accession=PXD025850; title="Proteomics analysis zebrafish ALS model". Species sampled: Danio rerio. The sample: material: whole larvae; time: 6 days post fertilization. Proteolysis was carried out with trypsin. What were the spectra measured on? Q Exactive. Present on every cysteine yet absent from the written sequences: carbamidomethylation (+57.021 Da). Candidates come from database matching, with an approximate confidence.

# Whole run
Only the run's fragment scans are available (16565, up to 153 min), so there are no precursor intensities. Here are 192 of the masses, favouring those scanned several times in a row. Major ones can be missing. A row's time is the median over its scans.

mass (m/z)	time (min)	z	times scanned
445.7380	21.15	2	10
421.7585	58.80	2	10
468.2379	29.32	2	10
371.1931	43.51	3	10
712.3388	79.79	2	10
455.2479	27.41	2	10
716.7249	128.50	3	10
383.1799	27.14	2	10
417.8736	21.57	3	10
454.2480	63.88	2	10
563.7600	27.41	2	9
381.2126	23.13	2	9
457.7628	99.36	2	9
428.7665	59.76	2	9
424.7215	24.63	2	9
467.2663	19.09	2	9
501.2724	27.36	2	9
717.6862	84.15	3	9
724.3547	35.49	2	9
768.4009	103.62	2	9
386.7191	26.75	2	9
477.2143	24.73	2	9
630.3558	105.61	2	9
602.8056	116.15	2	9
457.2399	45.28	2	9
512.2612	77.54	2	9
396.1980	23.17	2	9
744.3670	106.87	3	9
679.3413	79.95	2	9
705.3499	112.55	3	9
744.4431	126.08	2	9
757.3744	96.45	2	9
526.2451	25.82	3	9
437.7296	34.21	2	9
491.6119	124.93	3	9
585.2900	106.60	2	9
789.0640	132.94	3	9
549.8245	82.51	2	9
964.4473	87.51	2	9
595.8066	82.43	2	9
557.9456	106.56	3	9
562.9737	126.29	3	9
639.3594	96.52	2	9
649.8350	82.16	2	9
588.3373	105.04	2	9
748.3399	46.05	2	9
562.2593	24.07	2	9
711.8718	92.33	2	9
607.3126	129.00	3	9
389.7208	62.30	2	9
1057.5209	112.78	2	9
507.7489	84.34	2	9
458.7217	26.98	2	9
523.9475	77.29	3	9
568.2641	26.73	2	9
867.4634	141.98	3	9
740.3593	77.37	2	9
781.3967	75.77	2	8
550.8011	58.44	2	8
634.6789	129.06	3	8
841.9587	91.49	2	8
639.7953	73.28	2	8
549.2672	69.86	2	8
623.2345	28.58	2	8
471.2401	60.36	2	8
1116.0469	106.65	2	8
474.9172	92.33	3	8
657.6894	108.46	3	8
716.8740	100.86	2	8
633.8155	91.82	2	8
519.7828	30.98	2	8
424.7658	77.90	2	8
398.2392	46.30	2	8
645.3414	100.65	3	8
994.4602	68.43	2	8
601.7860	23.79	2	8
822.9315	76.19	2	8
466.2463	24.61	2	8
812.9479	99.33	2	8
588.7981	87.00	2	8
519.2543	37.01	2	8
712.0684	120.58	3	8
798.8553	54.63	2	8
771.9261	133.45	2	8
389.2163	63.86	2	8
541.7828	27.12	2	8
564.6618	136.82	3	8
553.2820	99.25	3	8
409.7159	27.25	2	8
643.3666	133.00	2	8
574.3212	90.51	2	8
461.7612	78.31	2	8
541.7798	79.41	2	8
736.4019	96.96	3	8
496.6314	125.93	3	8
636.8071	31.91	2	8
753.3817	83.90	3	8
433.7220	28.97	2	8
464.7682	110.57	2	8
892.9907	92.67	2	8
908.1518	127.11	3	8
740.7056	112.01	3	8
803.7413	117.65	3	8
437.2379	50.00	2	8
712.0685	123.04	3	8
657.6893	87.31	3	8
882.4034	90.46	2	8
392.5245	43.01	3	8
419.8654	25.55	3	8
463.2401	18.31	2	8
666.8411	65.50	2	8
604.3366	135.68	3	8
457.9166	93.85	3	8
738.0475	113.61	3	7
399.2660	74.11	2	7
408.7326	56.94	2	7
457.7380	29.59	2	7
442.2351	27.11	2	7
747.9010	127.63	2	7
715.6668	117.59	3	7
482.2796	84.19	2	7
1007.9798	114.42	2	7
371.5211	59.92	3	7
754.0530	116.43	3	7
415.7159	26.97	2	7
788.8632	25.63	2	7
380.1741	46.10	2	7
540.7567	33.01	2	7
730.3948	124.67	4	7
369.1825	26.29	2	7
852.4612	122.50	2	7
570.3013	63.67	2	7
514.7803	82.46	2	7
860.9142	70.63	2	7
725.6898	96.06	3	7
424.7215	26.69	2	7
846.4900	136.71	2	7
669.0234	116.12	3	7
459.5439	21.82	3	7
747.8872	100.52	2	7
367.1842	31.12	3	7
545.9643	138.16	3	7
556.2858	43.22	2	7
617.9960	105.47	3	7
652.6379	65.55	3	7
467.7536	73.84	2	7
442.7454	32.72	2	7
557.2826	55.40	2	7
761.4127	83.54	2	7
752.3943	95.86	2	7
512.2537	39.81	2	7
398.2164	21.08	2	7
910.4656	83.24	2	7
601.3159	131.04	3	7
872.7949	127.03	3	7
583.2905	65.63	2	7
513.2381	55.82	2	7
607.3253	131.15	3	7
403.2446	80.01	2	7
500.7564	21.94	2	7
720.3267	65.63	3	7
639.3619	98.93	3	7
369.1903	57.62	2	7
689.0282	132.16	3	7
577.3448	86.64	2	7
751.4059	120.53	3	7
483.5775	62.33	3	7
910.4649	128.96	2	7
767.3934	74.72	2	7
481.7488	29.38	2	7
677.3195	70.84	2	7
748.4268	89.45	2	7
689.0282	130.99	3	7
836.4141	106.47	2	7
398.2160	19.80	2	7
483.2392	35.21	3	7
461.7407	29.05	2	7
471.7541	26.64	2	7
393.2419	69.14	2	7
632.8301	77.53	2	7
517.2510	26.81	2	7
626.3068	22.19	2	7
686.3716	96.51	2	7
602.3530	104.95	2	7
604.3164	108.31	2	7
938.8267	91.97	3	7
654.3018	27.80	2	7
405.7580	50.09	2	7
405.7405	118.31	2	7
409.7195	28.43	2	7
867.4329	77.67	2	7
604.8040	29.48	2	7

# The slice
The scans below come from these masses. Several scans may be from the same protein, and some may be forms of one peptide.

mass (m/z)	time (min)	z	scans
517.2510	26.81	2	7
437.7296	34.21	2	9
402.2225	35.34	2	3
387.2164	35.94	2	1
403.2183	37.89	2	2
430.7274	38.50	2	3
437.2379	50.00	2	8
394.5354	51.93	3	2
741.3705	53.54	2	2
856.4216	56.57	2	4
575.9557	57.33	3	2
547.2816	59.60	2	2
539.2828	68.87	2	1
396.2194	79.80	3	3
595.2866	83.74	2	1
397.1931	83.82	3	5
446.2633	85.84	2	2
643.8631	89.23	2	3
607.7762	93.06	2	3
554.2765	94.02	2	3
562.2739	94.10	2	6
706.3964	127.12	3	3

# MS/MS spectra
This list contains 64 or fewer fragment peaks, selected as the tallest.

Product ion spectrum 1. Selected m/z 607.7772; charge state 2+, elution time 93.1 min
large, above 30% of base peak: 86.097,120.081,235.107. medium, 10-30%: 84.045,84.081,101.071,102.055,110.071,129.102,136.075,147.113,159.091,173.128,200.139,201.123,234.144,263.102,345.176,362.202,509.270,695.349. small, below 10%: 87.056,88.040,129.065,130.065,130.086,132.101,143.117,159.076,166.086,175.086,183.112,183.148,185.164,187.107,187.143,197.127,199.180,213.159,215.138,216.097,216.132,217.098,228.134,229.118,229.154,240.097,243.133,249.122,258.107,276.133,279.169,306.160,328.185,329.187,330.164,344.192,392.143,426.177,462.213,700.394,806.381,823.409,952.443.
Fragment ions: 147.113 (y(1) +K), 234.144 (y(2) +S), 362.202 (y(3) +Q), 509.270 (y(4) +F), 695.349 (y(5) +W), 823.409 (y(6) +Q), 952.443 (y(7) +E), 263.102 (b(2) +DF), 392.143 (b(3) +E), 129.102 (y(1)-H2O), 130.086 (y(1)-NH3), 216.132 (y(2)-H2O), 344.192 (y(3)-H2O), 345.176 (y(3)-NH3), 806.381 (y(6)-NH3), 88.040 (a(1)), 235.107 (a(2)), 216.097 (int(QS)), 240.097 (int(EQ-H2O)), 258.107 (int(EQ)), 276.133 (int(FQ)), 462.213 (int(QWF)), 84.045 (imm. E-H2O), 84.081 (imm. K-NH3), 101.071 (imm. Q), 102.055 (imm. E), 120.081 (imm. F), 159.091 (imm. W)
Proposed peptide: DFEQWFQSK [confident]

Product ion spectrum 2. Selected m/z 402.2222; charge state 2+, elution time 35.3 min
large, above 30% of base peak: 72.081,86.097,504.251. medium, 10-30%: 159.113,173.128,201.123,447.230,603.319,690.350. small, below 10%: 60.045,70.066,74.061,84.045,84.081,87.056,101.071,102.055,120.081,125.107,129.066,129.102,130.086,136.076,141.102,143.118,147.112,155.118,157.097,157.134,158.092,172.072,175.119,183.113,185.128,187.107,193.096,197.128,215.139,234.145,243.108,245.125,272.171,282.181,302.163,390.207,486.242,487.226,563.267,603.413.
Fragment ions: 175.119 (y(1) +R), 390.207 (y(4) +GAS), 447.230 (y(5) +G), 504.251 (y(6) +G), 603.319 (y(7) +V), 302.163 (y(7)²⁺), 690.350 (y(8) +S), 201.123 (b(2) +LS), 158.092 (y(1)-NH3), 245.125 (y(2)-NH3), 486.242 (y(6)-H2O), 487.226 (y(6)-NH3), 183.113 (b(2)-H2O), 282.181 (b(3)-H2O), 173.128 (a(2)), 101.071 (int(GA-CO)), 129.066 (int(GA)), 129.102 (int(VG-CO)), 157.097 (int(VG)), 159.113 (int(SV-CO)), 172.072 (int(GGG)), 187.107 (int(SV)), 243.108 (int(GGGA)), 60.045 (imm. S), 72.081 (imm. V), 86.097 (imm. L/I)
Proposed peptide: LSVGGGASR [confident]

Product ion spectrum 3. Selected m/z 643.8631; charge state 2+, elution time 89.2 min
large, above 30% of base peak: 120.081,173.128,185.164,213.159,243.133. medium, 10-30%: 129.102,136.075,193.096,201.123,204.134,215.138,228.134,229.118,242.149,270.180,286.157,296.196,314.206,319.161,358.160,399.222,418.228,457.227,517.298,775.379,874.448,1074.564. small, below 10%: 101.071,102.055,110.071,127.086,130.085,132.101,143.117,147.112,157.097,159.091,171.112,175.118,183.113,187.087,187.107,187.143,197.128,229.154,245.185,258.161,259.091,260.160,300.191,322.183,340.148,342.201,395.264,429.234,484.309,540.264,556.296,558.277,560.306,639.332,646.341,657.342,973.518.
Fragment ions: 147.112 (y(1) +K), 204.134 (y(2) +G), 319.161 (y(3) +D), 418.228 (y(4) +V), 517.298 (y(5) +V), 646.341 (y(6) +E), 775.379 (y(7) +E), 874.448 (y(8) +V), 973.518 (y(9) +V), 1074.564 (y(10) +T), 213.159 (b(2) +VI), 314.206 (b(3) +T), 129.102 (y(1)-H2O), 130.085 (y(1)-NH3), 187.107 (y(2)-NH3), 296.196 (b(3)-H2O), 395.264 (b(4)-H2O), 185.164 (a(2)), 173.128 (int(TV-CO)), 183.113 (int(TV-H2O)), 187.143 (int(IT-CO)), 197.128 (int(IT-H2O)), 201.123 (int(TV)), 215.138 (int(IT)), 229.118 (int(VE)), 259.091 (int(EE)), 300.191 (int(TVV)), 340.148 (int(VEE-H2O)), 358.160 (int(VEE)), 429.234 (int(TVVE)), 457.227 (int(VVEE)), 102.055 (imm. E)
Proposed peptide: VITVVEEVVDGK [confident]

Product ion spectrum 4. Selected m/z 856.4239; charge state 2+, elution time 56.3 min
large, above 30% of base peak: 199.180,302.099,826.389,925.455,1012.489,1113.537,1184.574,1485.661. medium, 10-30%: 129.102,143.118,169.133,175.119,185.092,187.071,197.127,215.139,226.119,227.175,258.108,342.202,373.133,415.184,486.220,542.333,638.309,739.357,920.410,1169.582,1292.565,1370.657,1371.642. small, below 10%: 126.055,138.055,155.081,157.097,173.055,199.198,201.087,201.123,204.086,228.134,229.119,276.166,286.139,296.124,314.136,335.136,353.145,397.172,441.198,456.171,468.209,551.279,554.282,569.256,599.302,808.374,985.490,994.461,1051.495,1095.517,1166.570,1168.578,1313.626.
Fragment ions: 175.119 (y(1) +R), 276.166 (y(2) +T), 551.279 (y(5) +SST), 638.309 (y(6) +S), 739.357 (y(7) +T), 826.389 (y(8) +S), 925.455 (y(9) +V), 1012.489 (y(10) +S), 1113.537 (y(11) +T), 1184.574 (y(12) +A), 1313.626 (y(13) +E), 1485.661 (y(15) +DG), 227.175 (b(2) +LL), 342.202 (b(3) +D), 599.302 (b(6) +GEA), 808.374 (y(8)-H2O), 1095.517 (y(11)-H2O), 1166.570 (y(12)-H2O), 199.180 (a(2)), 173.055 (int(DG)), 187.071 (int(GE)), 201.087 (int(EA)), 201.123 (int(LD-CO)), 229.119 (int(LD)), 258.108 (int(GEA)), 286.139 (int(LDG)), 302.099 (int(DGE)), 373.133 (int(DGEA)), 415.184 (int(LDGE))
Proposed peptide: LLDGEATSVSTSSSTTR [confident]

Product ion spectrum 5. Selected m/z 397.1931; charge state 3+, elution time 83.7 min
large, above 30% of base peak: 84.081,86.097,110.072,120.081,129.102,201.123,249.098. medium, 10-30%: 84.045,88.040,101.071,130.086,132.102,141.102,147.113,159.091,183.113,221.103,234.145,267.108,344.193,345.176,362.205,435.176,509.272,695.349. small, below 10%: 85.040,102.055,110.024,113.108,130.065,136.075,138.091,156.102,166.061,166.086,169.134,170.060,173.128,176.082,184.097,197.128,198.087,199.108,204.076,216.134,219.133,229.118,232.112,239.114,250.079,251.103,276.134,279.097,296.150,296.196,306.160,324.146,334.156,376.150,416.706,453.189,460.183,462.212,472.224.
Fragment ions: 147.113 (y(1) +K), 234.145 (y(2) +S), 362.205 (y(3) +Q), 509.272 (y(4) +F), 695.349 (y(5) +W), 416.706 (y(6)²⁺ +H), 229.118 (b(2) +DL), 129.102 (y(1)-H2O), 130.086 (y(1)-NH3), 216.134 (y(2)-H2O), 344.193 (y(3)-H2O), 345.176 (y(3)-NH3), 472.224 (y(7)-H2O²⁺), 88.040 (a(1)), 201.123 (a(2)), 239.114 (int(EH-CO)), 249.098 (int(EH-H2O)), 267.108 (int(EH)), 276.134 (int(FQ)), 296.150 (int(HW-CO)), 306.160 (int(WF-CO)), 324.146 (int(HW)), 334.156 (int(WF)), 435.176 (int(EHW-H2O)), 453.189 (int(EHW)), 462.212 (int(WFQ)), 84.045 (imm. E-H2O), 84.081 (imm. K-NH3), 86.097 (imm. L/I), 101.071 (imm. Q), 102.055 (imm. E), 110.072 (imm. H), 120.081 (imm. F), 159.091 (imm. W)
Proposed peptide: DLEHWFQSK [confident]

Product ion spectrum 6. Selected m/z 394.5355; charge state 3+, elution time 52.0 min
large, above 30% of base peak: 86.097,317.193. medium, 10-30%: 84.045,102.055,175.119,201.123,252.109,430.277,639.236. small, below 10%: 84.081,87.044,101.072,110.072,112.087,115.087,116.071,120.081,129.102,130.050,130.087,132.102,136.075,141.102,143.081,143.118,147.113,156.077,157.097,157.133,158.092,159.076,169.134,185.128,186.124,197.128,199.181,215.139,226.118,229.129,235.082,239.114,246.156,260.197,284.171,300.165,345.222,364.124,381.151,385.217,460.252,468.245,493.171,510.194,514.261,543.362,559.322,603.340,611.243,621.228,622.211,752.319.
Fragment ions: 175.119 (y(1) +R), 246.156 (y(2) +A), 317.193 (y(3) +A), 430.277 (y(4) +L), 543.362 (y(5) +L), 252.109 (b(2) +NH), 381.151 (b(3) +E), 510.194 (b(4) +E), 639.236 (b(5) +E), 752.319 (b(6) +L), 158.092 (y(1)-NH3), 229.129 (y(2)-NH3), 300.165 (y(3)-NH3), 235.082 (b(2)-NH3), 364.124 (b(3)-NH3), 493.171 (b(4)-NH3), 621.228 (b(5)-H2O), 622.211 (b(5)-NH3), 611.243 (a(5)), 115.087 (int(AA-CO)), 143.081 (int(AA)), 157.133 (int(LA-CO)), 185.128 (int(LA)), 84.045 (imm. E-H2O), 86.097 (imm. L/I), 102.055 (imm. E), 110.072 (imm. H), 112.087 (imm. R-NH3)
Proposed peptide: NHEEELLAAR [confident]

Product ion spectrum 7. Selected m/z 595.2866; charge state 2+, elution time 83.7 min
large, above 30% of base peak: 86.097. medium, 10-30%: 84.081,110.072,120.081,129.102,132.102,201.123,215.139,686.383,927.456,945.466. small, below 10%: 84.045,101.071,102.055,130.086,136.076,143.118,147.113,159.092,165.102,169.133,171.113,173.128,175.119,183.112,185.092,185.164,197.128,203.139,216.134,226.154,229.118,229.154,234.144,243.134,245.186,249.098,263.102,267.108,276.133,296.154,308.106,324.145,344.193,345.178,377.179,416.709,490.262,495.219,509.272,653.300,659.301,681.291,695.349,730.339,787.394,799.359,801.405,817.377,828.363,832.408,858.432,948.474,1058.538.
Same neutral mass as scan 5, at another charge and at about the same time. Shared peaks include scan 5's b(2), y(1), y(2), y(4), y(5) and y(6)²⁺.
Fragment ions: 147.113 (y(1) +K), 234.144 (y(2) +S), 509.272 (y(4) +FQ), 695.349 (y(5) +W), 832.408 (y(6) +H), 416.709 (y(6)²⁺), 229.118 (b(2) +DL), 495.219 (b(4) +EH), 681.291 (b(5) +W), 828.363 (b(6) +F), 129.102 (y(1)-H2O), 130.086 (y(1)-NH3), 216.134 (y(2)-H2O), 344.193 (y(3)-H2O), 345.178 (y(3)-NH3), 201.123 (a(2)), 653.300 (a(5)), 249.098 (int(EH-H2O)), 267.108 (int(EH)), 276.133 (int(FQ)), 324.145 (int(HW)), 84.045 (imm. E-H2O), 84.081 (imm. K-NH3), 86.097 (imm. L/I), 101.071 (imm. Q), 102.055 (imm. E), 110.072 (imm. H), 120.081 (imm. F), 159.092 (imm. W)
Proposed peptide: DLEHWFQSK [confident]
Likely interfering peptide: ELFDPVISDR, charge 2, m/z 595.81; its peaks: 175.119 (y(1)), 243.134 (b(2)), 377.179 (y(3)), 490.262 (y(4)), 686.383 (y(6)), 801.405 (y(7)), 948.474 (y(8))

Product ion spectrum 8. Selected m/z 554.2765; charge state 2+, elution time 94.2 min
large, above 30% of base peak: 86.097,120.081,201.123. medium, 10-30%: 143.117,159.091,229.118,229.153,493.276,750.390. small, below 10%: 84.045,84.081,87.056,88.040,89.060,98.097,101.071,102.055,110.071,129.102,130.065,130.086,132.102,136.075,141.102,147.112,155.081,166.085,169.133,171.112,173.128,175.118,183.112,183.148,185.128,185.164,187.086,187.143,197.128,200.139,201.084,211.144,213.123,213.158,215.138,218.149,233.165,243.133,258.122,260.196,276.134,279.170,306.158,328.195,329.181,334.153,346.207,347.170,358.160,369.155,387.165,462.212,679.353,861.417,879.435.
Fragment ions: 147.112 (y(1) +K), 218.149 (y(2) +A), 346.207 (y(3) +Q), 493.276 (y(4) +F), 679.353 (y(5) +W), 750.390 (y(6) +A), 879.435 (y(7) +E), 229.118 (b(2) +DL), 358.160 (b(3) +E), 129.102 (y(1)-H2O), 130.086 (y(1)-NH3), 200.139 (y(2)-H2O), 328.195 (y(3)-H2O), 329.181 (y(3)-NH3), 861.417 (y(7)-H2O), 88.040 (a(1)), 201.123 (a(2)), 201.084 (int(EA)), 215.138 (int(LE-CO)), 243.133 (int(LE)), 258.122 (int(AW)), 276.134 (int(FQ)), 306.158 (int(WF-CO)), 334.153 (int(WF)), 347.170 (int(FQA)), 369.155 (int(EAW-H2O)), 387.165 (int(EAW)), 462.212 (int(WFQ)), 84.045 (imm. E-H2O), 84.081 (imm. K-NH3), 86.097 (imm. L/I), 101.071 (imm. Q), 102.055 (imm. E), 120.081 (imm. F), 159.091 (imm. W)
Proposed peptide: DLEAWFQAK [confident]

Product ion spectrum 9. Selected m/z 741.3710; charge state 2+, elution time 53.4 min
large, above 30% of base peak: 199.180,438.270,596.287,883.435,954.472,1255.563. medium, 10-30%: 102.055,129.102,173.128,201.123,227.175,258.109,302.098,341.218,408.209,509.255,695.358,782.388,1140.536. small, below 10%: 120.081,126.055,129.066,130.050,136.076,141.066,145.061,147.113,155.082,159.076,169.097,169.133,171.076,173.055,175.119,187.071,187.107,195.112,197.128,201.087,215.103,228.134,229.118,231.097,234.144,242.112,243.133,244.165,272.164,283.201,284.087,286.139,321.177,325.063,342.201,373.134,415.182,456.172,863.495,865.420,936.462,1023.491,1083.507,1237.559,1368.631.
Fragment ions: 147.113 (y(1) +K), 234.144 (y(2) +S), 321.177 (y(3) +S), 408.209 (y(4) +S), 509.255 (y(5) +T), 596.287 (y(6) +S), 695.358 (y(7) +V), 782.388 (y(8) +S), 883.435 (y(9) +T), 954.472 (y(10) +A), 1083.507 (y(11) +E), 1140.536 (y(12) +G), 1255.563 (y(13) +D), 227.175 (b(2) +LL), 342.201 (b(3) +D), 129.102 (y(1)-H2O), 865.420 (y(9)-H2O), 936.462 (y(10)-H2O), 1237.559 (y(13)-H2O), 199.180 (a(2)), 145.061 (int(DG-CO)), 159.076 (int(GE-CO)), 169.097 (int(SV-H2O)), 173.055 (int(DG)), 187.071 (int(GE)), 187.107 (int(SV)), 201.087 (int(EA)), 201.123 (int(LD-CO)), 229.118 (int(LD)), 258.109 (int(GEA)), 284.087 (int(DGE-H2O)), 286.139 (int(LDG)), 302.098 (int(DGE)), 373.134 (int(DGEA)), 415.182 (int(LDGE)), 102.055 (imm. E)
Proposed peptide: LLDGEATSVSTSSSK [confident]

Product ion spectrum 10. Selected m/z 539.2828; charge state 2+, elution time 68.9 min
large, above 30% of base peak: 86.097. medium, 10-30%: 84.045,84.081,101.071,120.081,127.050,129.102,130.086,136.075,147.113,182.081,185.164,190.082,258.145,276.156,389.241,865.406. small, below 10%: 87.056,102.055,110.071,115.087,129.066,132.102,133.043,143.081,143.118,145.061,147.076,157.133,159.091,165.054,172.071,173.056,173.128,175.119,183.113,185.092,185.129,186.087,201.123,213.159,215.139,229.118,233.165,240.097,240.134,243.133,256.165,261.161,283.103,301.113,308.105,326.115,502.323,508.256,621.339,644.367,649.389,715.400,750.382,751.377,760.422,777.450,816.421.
Fragment ions: 175.119 (y(1) +R), 508.256 (y(4) +TMT), 621.339 (y(5) +L), 750.382 (y(6) +E), 865.406 (y(7) +D), 213.159 (b(2) +VL), 185.164 (a(2)), 84.045 (imm. E-H2O), 86.097 (imm. L/I), 102.055 (imm. E)
Proposed peptide: VLDELTMTR [confident]

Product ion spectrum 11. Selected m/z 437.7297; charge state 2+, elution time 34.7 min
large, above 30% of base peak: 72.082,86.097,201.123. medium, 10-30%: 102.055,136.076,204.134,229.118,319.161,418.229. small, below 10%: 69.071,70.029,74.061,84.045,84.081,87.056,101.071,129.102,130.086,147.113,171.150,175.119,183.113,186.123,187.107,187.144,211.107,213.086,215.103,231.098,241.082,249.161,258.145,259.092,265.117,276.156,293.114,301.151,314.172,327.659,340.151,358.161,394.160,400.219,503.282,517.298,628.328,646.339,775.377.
Against scan 3, the neutral mass is about 412.27 Da lighter. The peaks in common include scan 3's y(1), y(2), y(3), y(4), y(5), y(6) and y(7).
Fragment ions: 147.113 (y(1) +K), 204.134 (y(2) +G), 319.161 (y(3) +D), 418.229 (y(4) +V), 517.298 (y(5) +V), 646.339 (y(6) +E), 775.377 (y(7) +E), 229.118 (b(2) +VE), 358.161 (b(3) +E), 129.102 (y(1)-H2O), 130.086 (y(1)-NH3), 186.123 (y(2)-H2O), 187.107 (y(2)-NH3), 301.151 (y(3)-H2O), 400.219 (y(4)-H2O), 628.328 (y(6)-H2O), 211.107 (b(2)-H2O), 340.151 (b(3)-H2O), 201.123 (a(2)), 215.103 (int(VD)), 231.098 (int(EE-CO)), 241.082 (int(EE-H2O)), 259.092 (int(EE)), 314.172 (int(VVD)), 72.082 (imm. V), 84.045 (imm. E-H2O), 84.081 (imm. K-NH3), 102.055 (imm. E)
Proposed peptide: VEEVVDGK [confident]

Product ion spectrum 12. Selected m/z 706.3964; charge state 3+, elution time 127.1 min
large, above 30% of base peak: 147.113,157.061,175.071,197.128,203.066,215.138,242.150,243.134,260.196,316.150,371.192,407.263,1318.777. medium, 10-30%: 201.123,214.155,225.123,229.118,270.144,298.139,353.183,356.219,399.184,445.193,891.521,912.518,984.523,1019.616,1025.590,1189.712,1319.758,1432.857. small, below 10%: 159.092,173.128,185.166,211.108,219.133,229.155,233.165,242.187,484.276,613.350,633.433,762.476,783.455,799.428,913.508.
Fragment ions: 147.113 (y(1) +K), 260.196 (y(2) +L), 407.263 (y(3) +F), 633.433 (y(5) +LI), 762.476 (y(6) +E), 891.521 (y(7) +E), 1019.616 (y(8) +K), 1189.712 (y(10) +GL), 1318.777 (y(11) +E), 203.066 (b(2) +SD), 316.150 (b(3) +L), 445.193 (b(4) +E), 799.428 (b(7) +LQI), 242.187 (y(2)-H2O), 298.139 (b(3)-H2O), 175.071 (a(2)), 201.123 (int(DL-CO)), 214.155 (int(LQ-CO)), 215.138 (int(LE-CO)), 225.123 (int(LE-H2O)), 229.118 (int(DL)), 242.150 (int(LQ)), 243.134 (int(LE)), 353.183 (int(ELQ-H2O)), 356.219 (int(LEL)), 371.192 (int(ELQ)), 484.276 (int(LELQ))
Proposed peptide: SDLELQIEGLKEELIFLK [confident]

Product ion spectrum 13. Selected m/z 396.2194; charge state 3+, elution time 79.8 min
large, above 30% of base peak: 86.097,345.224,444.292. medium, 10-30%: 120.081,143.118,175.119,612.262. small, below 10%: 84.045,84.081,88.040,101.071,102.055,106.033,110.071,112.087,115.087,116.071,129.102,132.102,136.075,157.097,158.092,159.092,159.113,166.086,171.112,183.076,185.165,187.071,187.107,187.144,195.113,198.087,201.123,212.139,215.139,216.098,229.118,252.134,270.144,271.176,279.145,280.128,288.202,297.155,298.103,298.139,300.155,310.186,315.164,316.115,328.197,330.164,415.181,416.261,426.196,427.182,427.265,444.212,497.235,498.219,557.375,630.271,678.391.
Fragment ions: 175.119 (y(1) +R), 288.202 (y(2) +L), 345.224 (y(3) +G), 444.292 (y(4) +V), 557.375 (y(5) +I), 216.098 (b(2) +QS), 315.164 (b(3) +V), 444.212 (b(4) +E), 630.271 (b(6) +AD), 158.092 (y(1)-NH3), 271.176 (y(2)-NH3), 328.197 (y(3)-NH3), 427.265 (y(4)-NH3), 198.087 (b(2)-H2O), 297.155 (b(3)-H2O), 298.139 (b(3)-NH3), 426.196 (b(4)-H2O), 427.182 (b(4)-NH3), 497.235 (b(5)-H2O), 498.219 (b(5)-NH3), 612.262 (b(6)-H2O), 101.071 (a(1)), 129.102 (int(VG-CO)), 143.118 (int(GL-CO)), 157.097 (int(VG)), 159.113 (int(SV-CO)), 171.112 (int(GL)), 187.071 (int(AD)), 187.107 (int(SV)), 201.123 (int(VE-CO)), 229.118 (int(VE)), 298.103 (int(EAD-H2O)), 300.155 (int(VEA)), 316.115 (int(EAD)), 415.181 (int(VEAD)), 84.045 (imm. E-H2O), 86.097 (imm. L/I), 88.040 (imm. D), 102.055 (imm. E), 112.087 (imm. R-NH3)
Proposed peptide: QSVEADIVGLR [confident]

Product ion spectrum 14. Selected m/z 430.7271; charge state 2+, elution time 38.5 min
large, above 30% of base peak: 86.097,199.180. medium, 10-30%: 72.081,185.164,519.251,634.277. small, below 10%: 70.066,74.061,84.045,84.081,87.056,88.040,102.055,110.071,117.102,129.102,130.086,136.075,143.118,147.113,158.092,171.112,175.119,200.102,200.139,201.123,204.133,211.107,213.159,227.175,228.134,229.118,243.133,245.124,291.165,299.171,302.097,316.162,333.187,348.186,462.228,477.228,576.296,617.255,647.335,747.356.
Fragment ions: 175.119 (y(1) +R), 333.187 (y(3) +AS), 462.228 (y(4) +E), 519.251 (y(5) +G), 634.277 (y(6) +D), 747.356 (y(7) +L), 227.175 (b(2) +LL), 158.092 (y(1)-NH3), 245.124 (y(2)-NH3), 316.162 (y(3)-NH3), 617.255 (y(6)-NH3), 199.180 (a(2)), 201.123 (int(LD-CO)), 229.118 (int(LD)), 302.097 (int(DGE)), 84.045 (imm. E-H2O), 86.097 (imm. L/I), 88.040 (imm. D), 102.055 (imm. E)
Proposed peptide: LLDGEASR [confident]

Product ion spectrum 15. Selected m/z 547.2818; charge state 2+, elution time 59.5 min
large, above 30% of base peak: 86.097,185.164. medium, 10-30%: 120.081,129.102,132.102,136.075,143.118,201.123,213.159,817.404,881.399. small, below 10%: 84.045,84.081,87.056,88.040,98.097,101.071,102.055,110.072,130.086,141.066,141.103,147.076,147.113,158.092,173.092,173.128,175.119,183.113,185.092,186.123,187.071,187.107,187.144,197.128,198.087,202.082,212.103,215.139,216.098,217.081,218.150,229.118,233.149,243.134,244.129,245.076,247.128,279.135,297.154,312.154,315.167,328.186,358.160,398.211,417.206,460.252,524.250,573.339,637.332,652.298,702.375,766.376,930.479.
Against scan 10, the neutral mass is about 16.00 Da heavier. Shared peaks include that scan's b(2) and y(1). Shifted by that mass: scan 10's y(4) to 524.250, y(5) to 637.332, y(6) to 766.376, y(7) to 881.399.
Fragment ions: 175.119 (y(1) +R), 524.250 (y(4) +TM(ox)T), 637.332 (y(5) +L), 766.376 (y(6) +E), 881.399 (y(7) +D), 213.159 (b(2) +VL), 328.186 (b(3) +D), 158.092 (y(1)-NH3), 460.252 (y(4)-CH4SO), 702.375 (y(6)-CH4SO), 817.404 (y(7)-CH4SO), 185.164 (a(2)), 358.160 (int(LDE)), 84.045 (imm. E-H2O), 86.097 (imm. L/I), 88.040 (imm. D), 102.055 (imm. E)
Proposed peptide: VLDELTM(ox)TR [confident]

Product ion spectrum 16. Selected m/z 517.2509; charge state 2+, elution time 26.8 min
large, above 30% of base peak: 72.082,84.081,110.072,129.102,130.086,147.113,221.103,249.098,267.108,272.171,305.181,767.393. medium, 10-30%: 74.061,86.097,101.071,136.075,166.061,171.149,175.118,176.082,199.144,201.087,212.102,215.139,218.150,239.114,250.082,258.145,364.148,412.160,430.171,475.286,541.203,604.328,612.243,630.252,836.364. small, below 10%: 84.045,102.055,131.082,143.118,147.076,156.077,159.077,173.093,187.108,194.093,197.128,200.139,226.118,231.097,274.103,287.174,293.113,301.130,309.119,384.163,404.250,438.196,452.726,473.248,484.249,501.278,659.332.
Fragment ions: 147.113 (y(1) +K), 218.150 (y(2) +A), 305.181 (y(3) +S), 404.250 (y(4) +V), 475.286 (y(5) +A), 604.328 (y(6) +E), 767.393 (y(7) +Y), 452.726 (y(8)²⁺ +H), 267.108 (b(2) +EH), 430.171 (b(3) +Y), 630.252 (b(5) +EA), 129.102 (y(1)-H2O), 130.086 (y(1)-NH3), 200.139 (y(2)-H2O), 287.174 (y(3)-H2O), 249.098 (b(2)-H2O), 412.160 (b(3)-H2O), 541.203 (b(4)-H2O), 612.243 (b(5)-H2O), 102.055 (a(1)), 239.114 (a(2)), 131.082 (int(SA-CO)), 159.077 (int(SA)), 173.093 (int(EA-CO)), 187.108 (int(VS)), 201.087 (int(EA)), 258.145 (int(AVS)), 293.113 (int(YE)), 301.130 (int(HY)), 364.148 (int(YEA)), 72.082 (imm. V), 84.045 (imm. E-H2O), 84.081 (imm. K-NH3), 110.072 (imm. H), 136.075 (imm. Y)
Proposed peptide: EHYEAVSAK [confident]

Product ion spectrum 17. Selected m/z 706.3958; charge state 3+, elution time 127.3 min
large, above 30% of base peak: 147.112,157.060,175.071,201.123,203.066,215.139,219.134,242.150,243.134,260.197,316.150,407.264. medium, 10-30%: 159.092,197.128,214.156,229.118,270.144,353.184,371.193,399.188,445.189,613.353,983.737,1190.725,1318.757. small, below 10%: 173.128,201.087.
The same precursor as scan 12 and at about the same time. Recurring here: that scan's b(2), b(3), b(4), y(1), y(2), y(3) and y(11).
Fragment ions: 147.112 (y(1) +K), 260.197 (y(2) +L), 407.264 (y(3) +F), 1318.757 (y(11)), 203.066 (b(2) +SD), 316.150 (b(3) +L), 445.189 (b(4) +E), 175.071 (a(2)), 353.184 (int(ELQ-H2O)), 371.193 (int(ELQ))
Proposed peptide: SDLELQIEGLKEELIFLK [fairly confident]

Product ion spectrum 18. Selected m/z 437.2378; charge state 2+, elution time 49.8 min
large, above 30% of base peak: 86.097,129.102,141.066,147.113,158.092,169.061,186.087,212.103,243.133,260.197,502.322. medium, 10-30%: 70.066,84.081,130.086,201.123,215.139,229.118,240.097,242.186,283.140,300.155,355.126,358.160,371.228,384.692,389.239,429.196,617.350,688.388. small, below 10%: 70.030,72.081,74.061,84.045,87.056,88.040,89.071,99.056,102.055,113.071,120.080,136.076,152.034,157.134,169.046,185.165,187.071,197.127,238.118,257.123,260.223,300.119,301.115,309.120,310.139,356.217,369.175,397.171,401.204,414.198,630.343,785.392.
Fragment ions: 147.113 (y(1) +K), 260.197 (y(2) +L), 389.239 (y(3) +E), 502.322 (y(4) +L), 617.350 (y(5) +D), 688.388 (y(6) +A), 186.087 (b(2) +AN), 257.123 (b(3) +A), 129.102 (y(1)-H2O), 130.086 (y(1)-NH3), 242.186 (y(2)-H2O), 371.228 (y(3)-H2O), 169.061 (b(2)-NH3), 240.097 (b(3)-NH3), 355.126 (b(4)-NH3), 158.092 (a(2)), 187.071 (int(AD)), 201.123 (int(DL-CO)), 215.139 (int(LE-CO)), 229.118 (int(DL)), 243.133 (int(LE)), 300.155 (int(ADL)), 301.115 (int(NAD)), 356.217 (int(LEL)), 358.160 (int(DLE)), 414.198 (int(NADL)), 429.196 (int(ADLE)), 84.045 (imm. E-H2O), 84.081 (imm. K-NH3), 86.097 (imm. L/I), 87.056 (imm. N), 88.040 (imm. D), 102.055 (imm. E)
Proposed peptide: ANADLELK [confident]

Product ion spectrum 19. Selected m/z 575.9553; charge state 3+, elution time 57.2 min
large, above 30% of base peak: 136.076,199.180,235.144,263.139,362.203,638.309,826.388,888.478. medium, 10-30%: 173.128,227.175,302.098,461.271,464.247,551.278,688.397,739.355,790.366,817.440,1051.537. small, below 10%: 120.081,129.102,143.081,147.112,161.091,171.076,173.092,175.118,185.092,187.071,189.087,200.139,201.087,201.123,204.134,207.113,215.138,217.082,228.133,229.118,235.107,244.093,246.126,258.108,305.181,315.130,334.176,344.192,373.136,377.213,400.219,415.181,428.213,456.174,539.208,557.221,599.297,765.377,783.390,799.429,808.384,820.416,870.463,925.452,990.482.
Fragment ions: 175.118 (y(1) +R), 377.213 (y(3) +TT), 464.247 (y(4) +S), 551.278 (y(5) +S), 638.309 (y(6) +S), 739.355 (y(7) +T), 826.388 (y(8) +S), 925.452 (y(9) +V), 227.175 (b(2) +LL), 599.297 (b(6)), 808.384 (y(8)-H2O), 783.390 (b(8)-H2O), 199.180 (a(2)), 258.108 (int(GEA)), 302.098 (int(DGE)), 373.136 (int(DGEA)), 415.181 (int(LDGE))
Proposed peptide: LLDGEATTVSTSSSTTR [confident]
Likely interfering peptide: VYAENIVGTGK, charge 2, m/z 575.81; its peaks: 147.112 (y(1)), 204.134 (y(2)), 263.139 (b(2)), 305.181 (y(3)), 334.176 (b(3)), 362.203 (y(4)), 461.271 (y(5)), 688.397 (y(7)), 817.440 (y(8)), 888.478 (y(9)), 1051.537 (y(10))

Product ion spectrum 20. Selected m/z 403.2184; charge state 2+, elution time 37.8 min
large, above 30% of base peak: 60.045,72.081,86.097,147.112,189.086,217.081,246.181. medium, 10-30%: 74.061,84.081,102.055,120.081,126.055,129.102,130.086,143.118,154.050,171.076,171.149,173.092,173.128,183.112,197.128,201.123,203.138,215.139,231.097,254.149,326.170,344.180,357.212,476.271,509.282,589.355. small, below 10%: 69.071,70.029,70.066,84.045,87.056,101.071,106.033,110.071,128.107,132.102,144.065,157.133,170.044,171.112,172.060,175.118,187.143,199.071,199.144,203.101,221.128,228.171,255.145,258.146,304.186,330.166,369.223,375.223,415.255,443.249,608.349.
Fragment ions: 147.112 (y(1) +K), 246.181 (y(2) +V), 375.223 (y(3) +E), 476.271 (y(4) +T), 589.355 (y(5) +I), 217.081 (b(2) +SE), 330.166 (b(3) +I), 129.102 (y(1)-H2O), 130.086 (y(1)-NH3), 228.171 (y(2)-H2O), 357.212 (y(3)-H2O), 199.071 (b(2)-H2O), 60.045 (a(1)), 189.086 (a(2)), 187.143 (int(IT-CO)), 197.128 (int(IT-H2O)), 203.101 (int(TE-CO)), 215.139 (int(IT)), 231.097 (int(TE)), 326.170 (int(EIT-H2O)), 344.180 (int(EIT)), 443.249 (int(ITEV)), 72.081 (imm. V), 74.061 (imm. T), 84.045 (imm. E-H2O), 84.081 (imm. K-NH3), 86.097 (imm. L/I), 102.055 (imm. E)
Proposed peptide: SEITEVK [confident]

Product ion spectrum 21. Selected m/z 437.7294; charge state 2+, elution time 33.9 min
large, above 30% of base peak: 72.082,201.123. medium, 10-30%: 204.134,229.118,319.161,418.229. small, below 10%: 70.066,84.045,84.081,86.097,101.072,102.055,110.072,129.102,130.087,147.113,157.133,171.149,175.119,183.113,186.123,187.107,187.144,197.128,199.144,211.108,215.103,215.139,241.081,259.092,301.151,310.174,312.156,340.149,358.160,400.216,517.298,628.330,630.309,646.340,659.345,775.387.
Same precursor as scan 11. Recurring here: that scan's b(3), y(1), y(2), y(3), y(4), y(5), y(6) and y(7).
Fragment ions: 147.113 (y(1) +K), 204.134 (y(2) +G), 319.161 (y(3) +D), 418.229 (y(4) +V), 517.298 (y(5) +V), 646.340 (y(6) +E), 775.387 (y(7) +E), 229.118 (b(2) +VE), 358.160 (b(3) +E), 129.102 (y(1)-H2O), 130.087 (y(1)-NH3), 186.123 (y(2)-H2O), 187.107 (y(2)-NH3), 301.151 (y(3)-H2O), 400.216 (y(4)-H2O), 628.330 (y(6)-H2O), 211.108 (b(2)-H2O), 340.149 (b(3)-H2O), 201.123 (a(2)), 171.149 (int(VV-CO)), 199.144 (int(VV)), 215.103 (int(VD)), 241.081 (int(EE-H2O)), 259.092 (int(EE)), 72.082 (imm. V), 84.045 (imm. E-H2O), 84.081 (imm. K-NH3), 102.055 (imm. E)
Proposed peptide: VEEVVDGK [confident]

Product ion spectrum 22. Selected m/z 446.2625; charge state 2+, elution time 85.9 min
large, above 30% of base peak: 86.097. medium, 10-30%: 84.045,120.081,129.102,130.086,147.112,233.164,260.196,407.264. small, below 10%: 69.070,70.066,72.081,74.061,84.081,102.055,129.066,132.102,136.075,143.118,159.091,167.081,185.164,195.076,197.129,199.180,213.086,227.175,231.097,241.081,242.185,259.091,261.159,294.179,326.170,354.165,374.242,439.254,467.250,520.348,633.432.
Against scan 17, the neutral mass is about 1225.66 Da lighter. Recurring here: scan 17's y(1), y(2) and y(3).
Fragment ions: 147.112 (y(1) +K), 260.196 (y(2) +L), 407.264 (y(3) +F), 520.348 (y(4) +I), 633.432 (y(5) +L), 259.091 (b(2) +EE), 129.102 (y(1)-H2O), 130.086 (y(1)-NH3), 242.185 (y(2)-H2O), 241.081 (b(2)-H2O), 354.165 (b(3)-H2O), 467.250 (b(4)-H2O), 102.055 (a(1)), 231.097 (a(2)), 199.180 (int(LI-CO)), 227.175 (int(LI)), 233.164 (int(IF-CO)), 261.159 (int(IF)), 374.242 (int(LIF)), 84.045 (imm. E-H2O), 84.081 (imm. K-NH3), 86.097 (imm. L/I), 120.081 (imm. F)
Proposed peptide: EELIFLK [fairly confident]; EELLFLK [doubtful]

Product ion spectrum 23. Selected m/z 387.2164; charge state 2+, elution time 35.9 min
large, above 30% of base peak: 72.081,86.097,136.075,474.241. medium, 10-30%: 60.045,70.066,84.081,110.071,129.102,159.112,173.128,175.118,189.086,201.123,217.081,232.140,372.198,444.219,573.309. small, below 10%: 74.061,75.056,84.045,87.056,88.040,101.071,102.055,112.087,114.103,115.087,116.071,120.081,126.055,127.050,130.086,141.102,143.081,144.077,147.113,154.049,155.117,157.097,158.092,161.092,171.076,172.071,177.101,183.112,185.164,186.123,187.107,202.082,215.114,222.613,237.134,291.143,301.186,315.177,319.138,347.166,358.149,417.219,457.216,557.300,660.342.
Fragment ions: 175.118 (y(1) +R), 232.140 (y(2) +G), 417.219 (y(5) +GGA), 474.241 (y(6) +G), 573.309 (y(7) +V), 660.342 (y(8) +S), 201.123 (b(2) +LS), 158.092 (y(1)-NH3), 215.114 (y(2)-NH3), 457.216 (y(6)-NH3), 183.112 (b(2)-H2O), 173.128 (a(2)), 129.102 (int(VG-CO)), 157.097 (int(VG)), 159.112 (int(SV-CO)), 172.071 (int(GGG)), 187.107 (int(SV)), 60.045 (imm. S), 72.081 (imm. V), 86.097 (imm. L/I), 112.087 (imm. R-NH3)
Proposed peptide: LSVGGGAGR [confident]

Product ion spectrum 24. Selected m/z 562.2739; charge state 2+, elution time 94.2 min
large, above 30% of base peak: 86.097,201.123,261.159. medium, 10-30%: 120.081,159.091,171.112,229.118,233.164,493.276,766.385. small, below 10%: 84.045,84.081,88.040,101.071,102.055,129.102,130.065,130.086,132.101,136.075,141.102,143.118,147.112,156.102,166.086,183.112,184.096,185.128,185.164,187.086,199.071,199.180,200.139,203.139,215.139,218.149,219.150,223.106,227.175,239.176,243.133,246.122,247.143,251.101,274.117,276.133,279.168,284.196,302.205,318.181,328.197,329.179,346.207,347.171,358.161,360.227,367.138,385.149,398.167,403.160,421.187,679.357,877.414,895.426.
Fragment ions: 147.112 (y(1) +K), 218.149 (y(2) +A), 346.207 (y(3) +Q), 493.276 (y(4) +F), 247.143 (y(4)²⁺), 679.357 (y(5) +W), 766.385 (y(6) +S), 895.426 (y(7) +E), 229.118 (b(2) +DL), 358.161 (b(3) +E), 129.102 (y(1)-H2O), 130.086 (y(1)-NH3), 200.139 (y(2)-H2O), 328.197 (y(3)-H2O), 329.179 (y(3)-NH3), 877.414 (y(7)-H2O), 88.040 (a(1)), 201.123 (a(2)), 215.139 (int(LE-CO)), 243.133 (int(LE)), 246.122 (int(SW-CO)), 274.117 (int(SW)), 276.133 (int(FQ)), 347.171 (int(FQA)), 385.149 (int(ESW-H2O)), 403.160 (int(ESW)), 421.187 (int(SWF)), 84.045 (imm. E-H2O), 84.081 (imm. K-NH3), 86.097 (imm. L/I), 101.071 (imm. Q), 102.055 (imm. E), 120.081 (imm. F), 159.091 (imm. W), 219.150 (y(2) iso1)
Proposed peptide: DLESWFQAK [confident]

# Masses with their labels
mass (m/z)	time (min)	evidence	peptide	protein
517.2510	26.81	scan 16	EHYEAVSAK	cyt1l
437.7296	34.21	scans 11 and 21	VEEVVDGK	cyt1l
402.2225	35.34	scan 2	LSVGGGASR	a variant or close relative of cyt1l
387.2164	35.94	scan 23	LSVGGGAGR	cyt1l
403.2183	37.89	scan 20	SEITEVK	cyt1l
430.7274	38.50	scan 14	LLDGEASR	a variant or close relative of cyt1l
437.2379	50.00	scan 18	ANADLELK	cyt1l
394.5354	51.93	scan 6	NHEEELLAAR	cyt1l
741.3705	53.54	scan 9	LLDGEATSVSTSSSK	a variant or close relative of cyt1l
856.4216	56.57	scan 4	LLDGEATSVSTSSSTTR	cyt1l
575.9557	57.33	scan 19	LLDGEATTVSTSSSTTR	a variant or close relative of cyt1l
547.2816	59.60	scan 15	VLDELTM(ox)TR	cyt1l
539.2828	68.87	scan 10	VLDELTMTR	cyt1l
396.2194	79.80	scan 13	QSVEADIVGLR	cyt1l
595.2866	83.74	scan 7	DLEHWFQSK	a variant or close relative of cyt1l
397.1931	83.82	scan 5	DLEHWFQSK	a variant or close relative of cyt1l
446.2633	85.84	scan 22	EELIFLK	cyt1l
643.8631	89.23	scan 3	VITVVEEVVDGK	a variant or close relative of cyt1l
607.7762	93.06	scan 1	DFEQWFQSK	a variant or close relative of cyt1l
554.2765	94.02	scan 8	DLEAWFQAK	a variant or close relative of cyt1l
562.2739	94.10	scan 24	DLESWFQAK	cyt1l
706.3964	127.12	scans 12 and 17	SDLELQIEGLKEELIFLK	cyt1l

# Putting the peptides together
- Scans 1, 2, 3, 4, 5, 6, 7, 8, 9, 10, 11, 12, 13, 14, 15, 16, 17, 18, 19, 20, 21, 22, 23 and 24: 20 peptides of Type I cytokeratin, enveloping layer,-like (cyt1l, Q1LXJ7) or of its close relatives.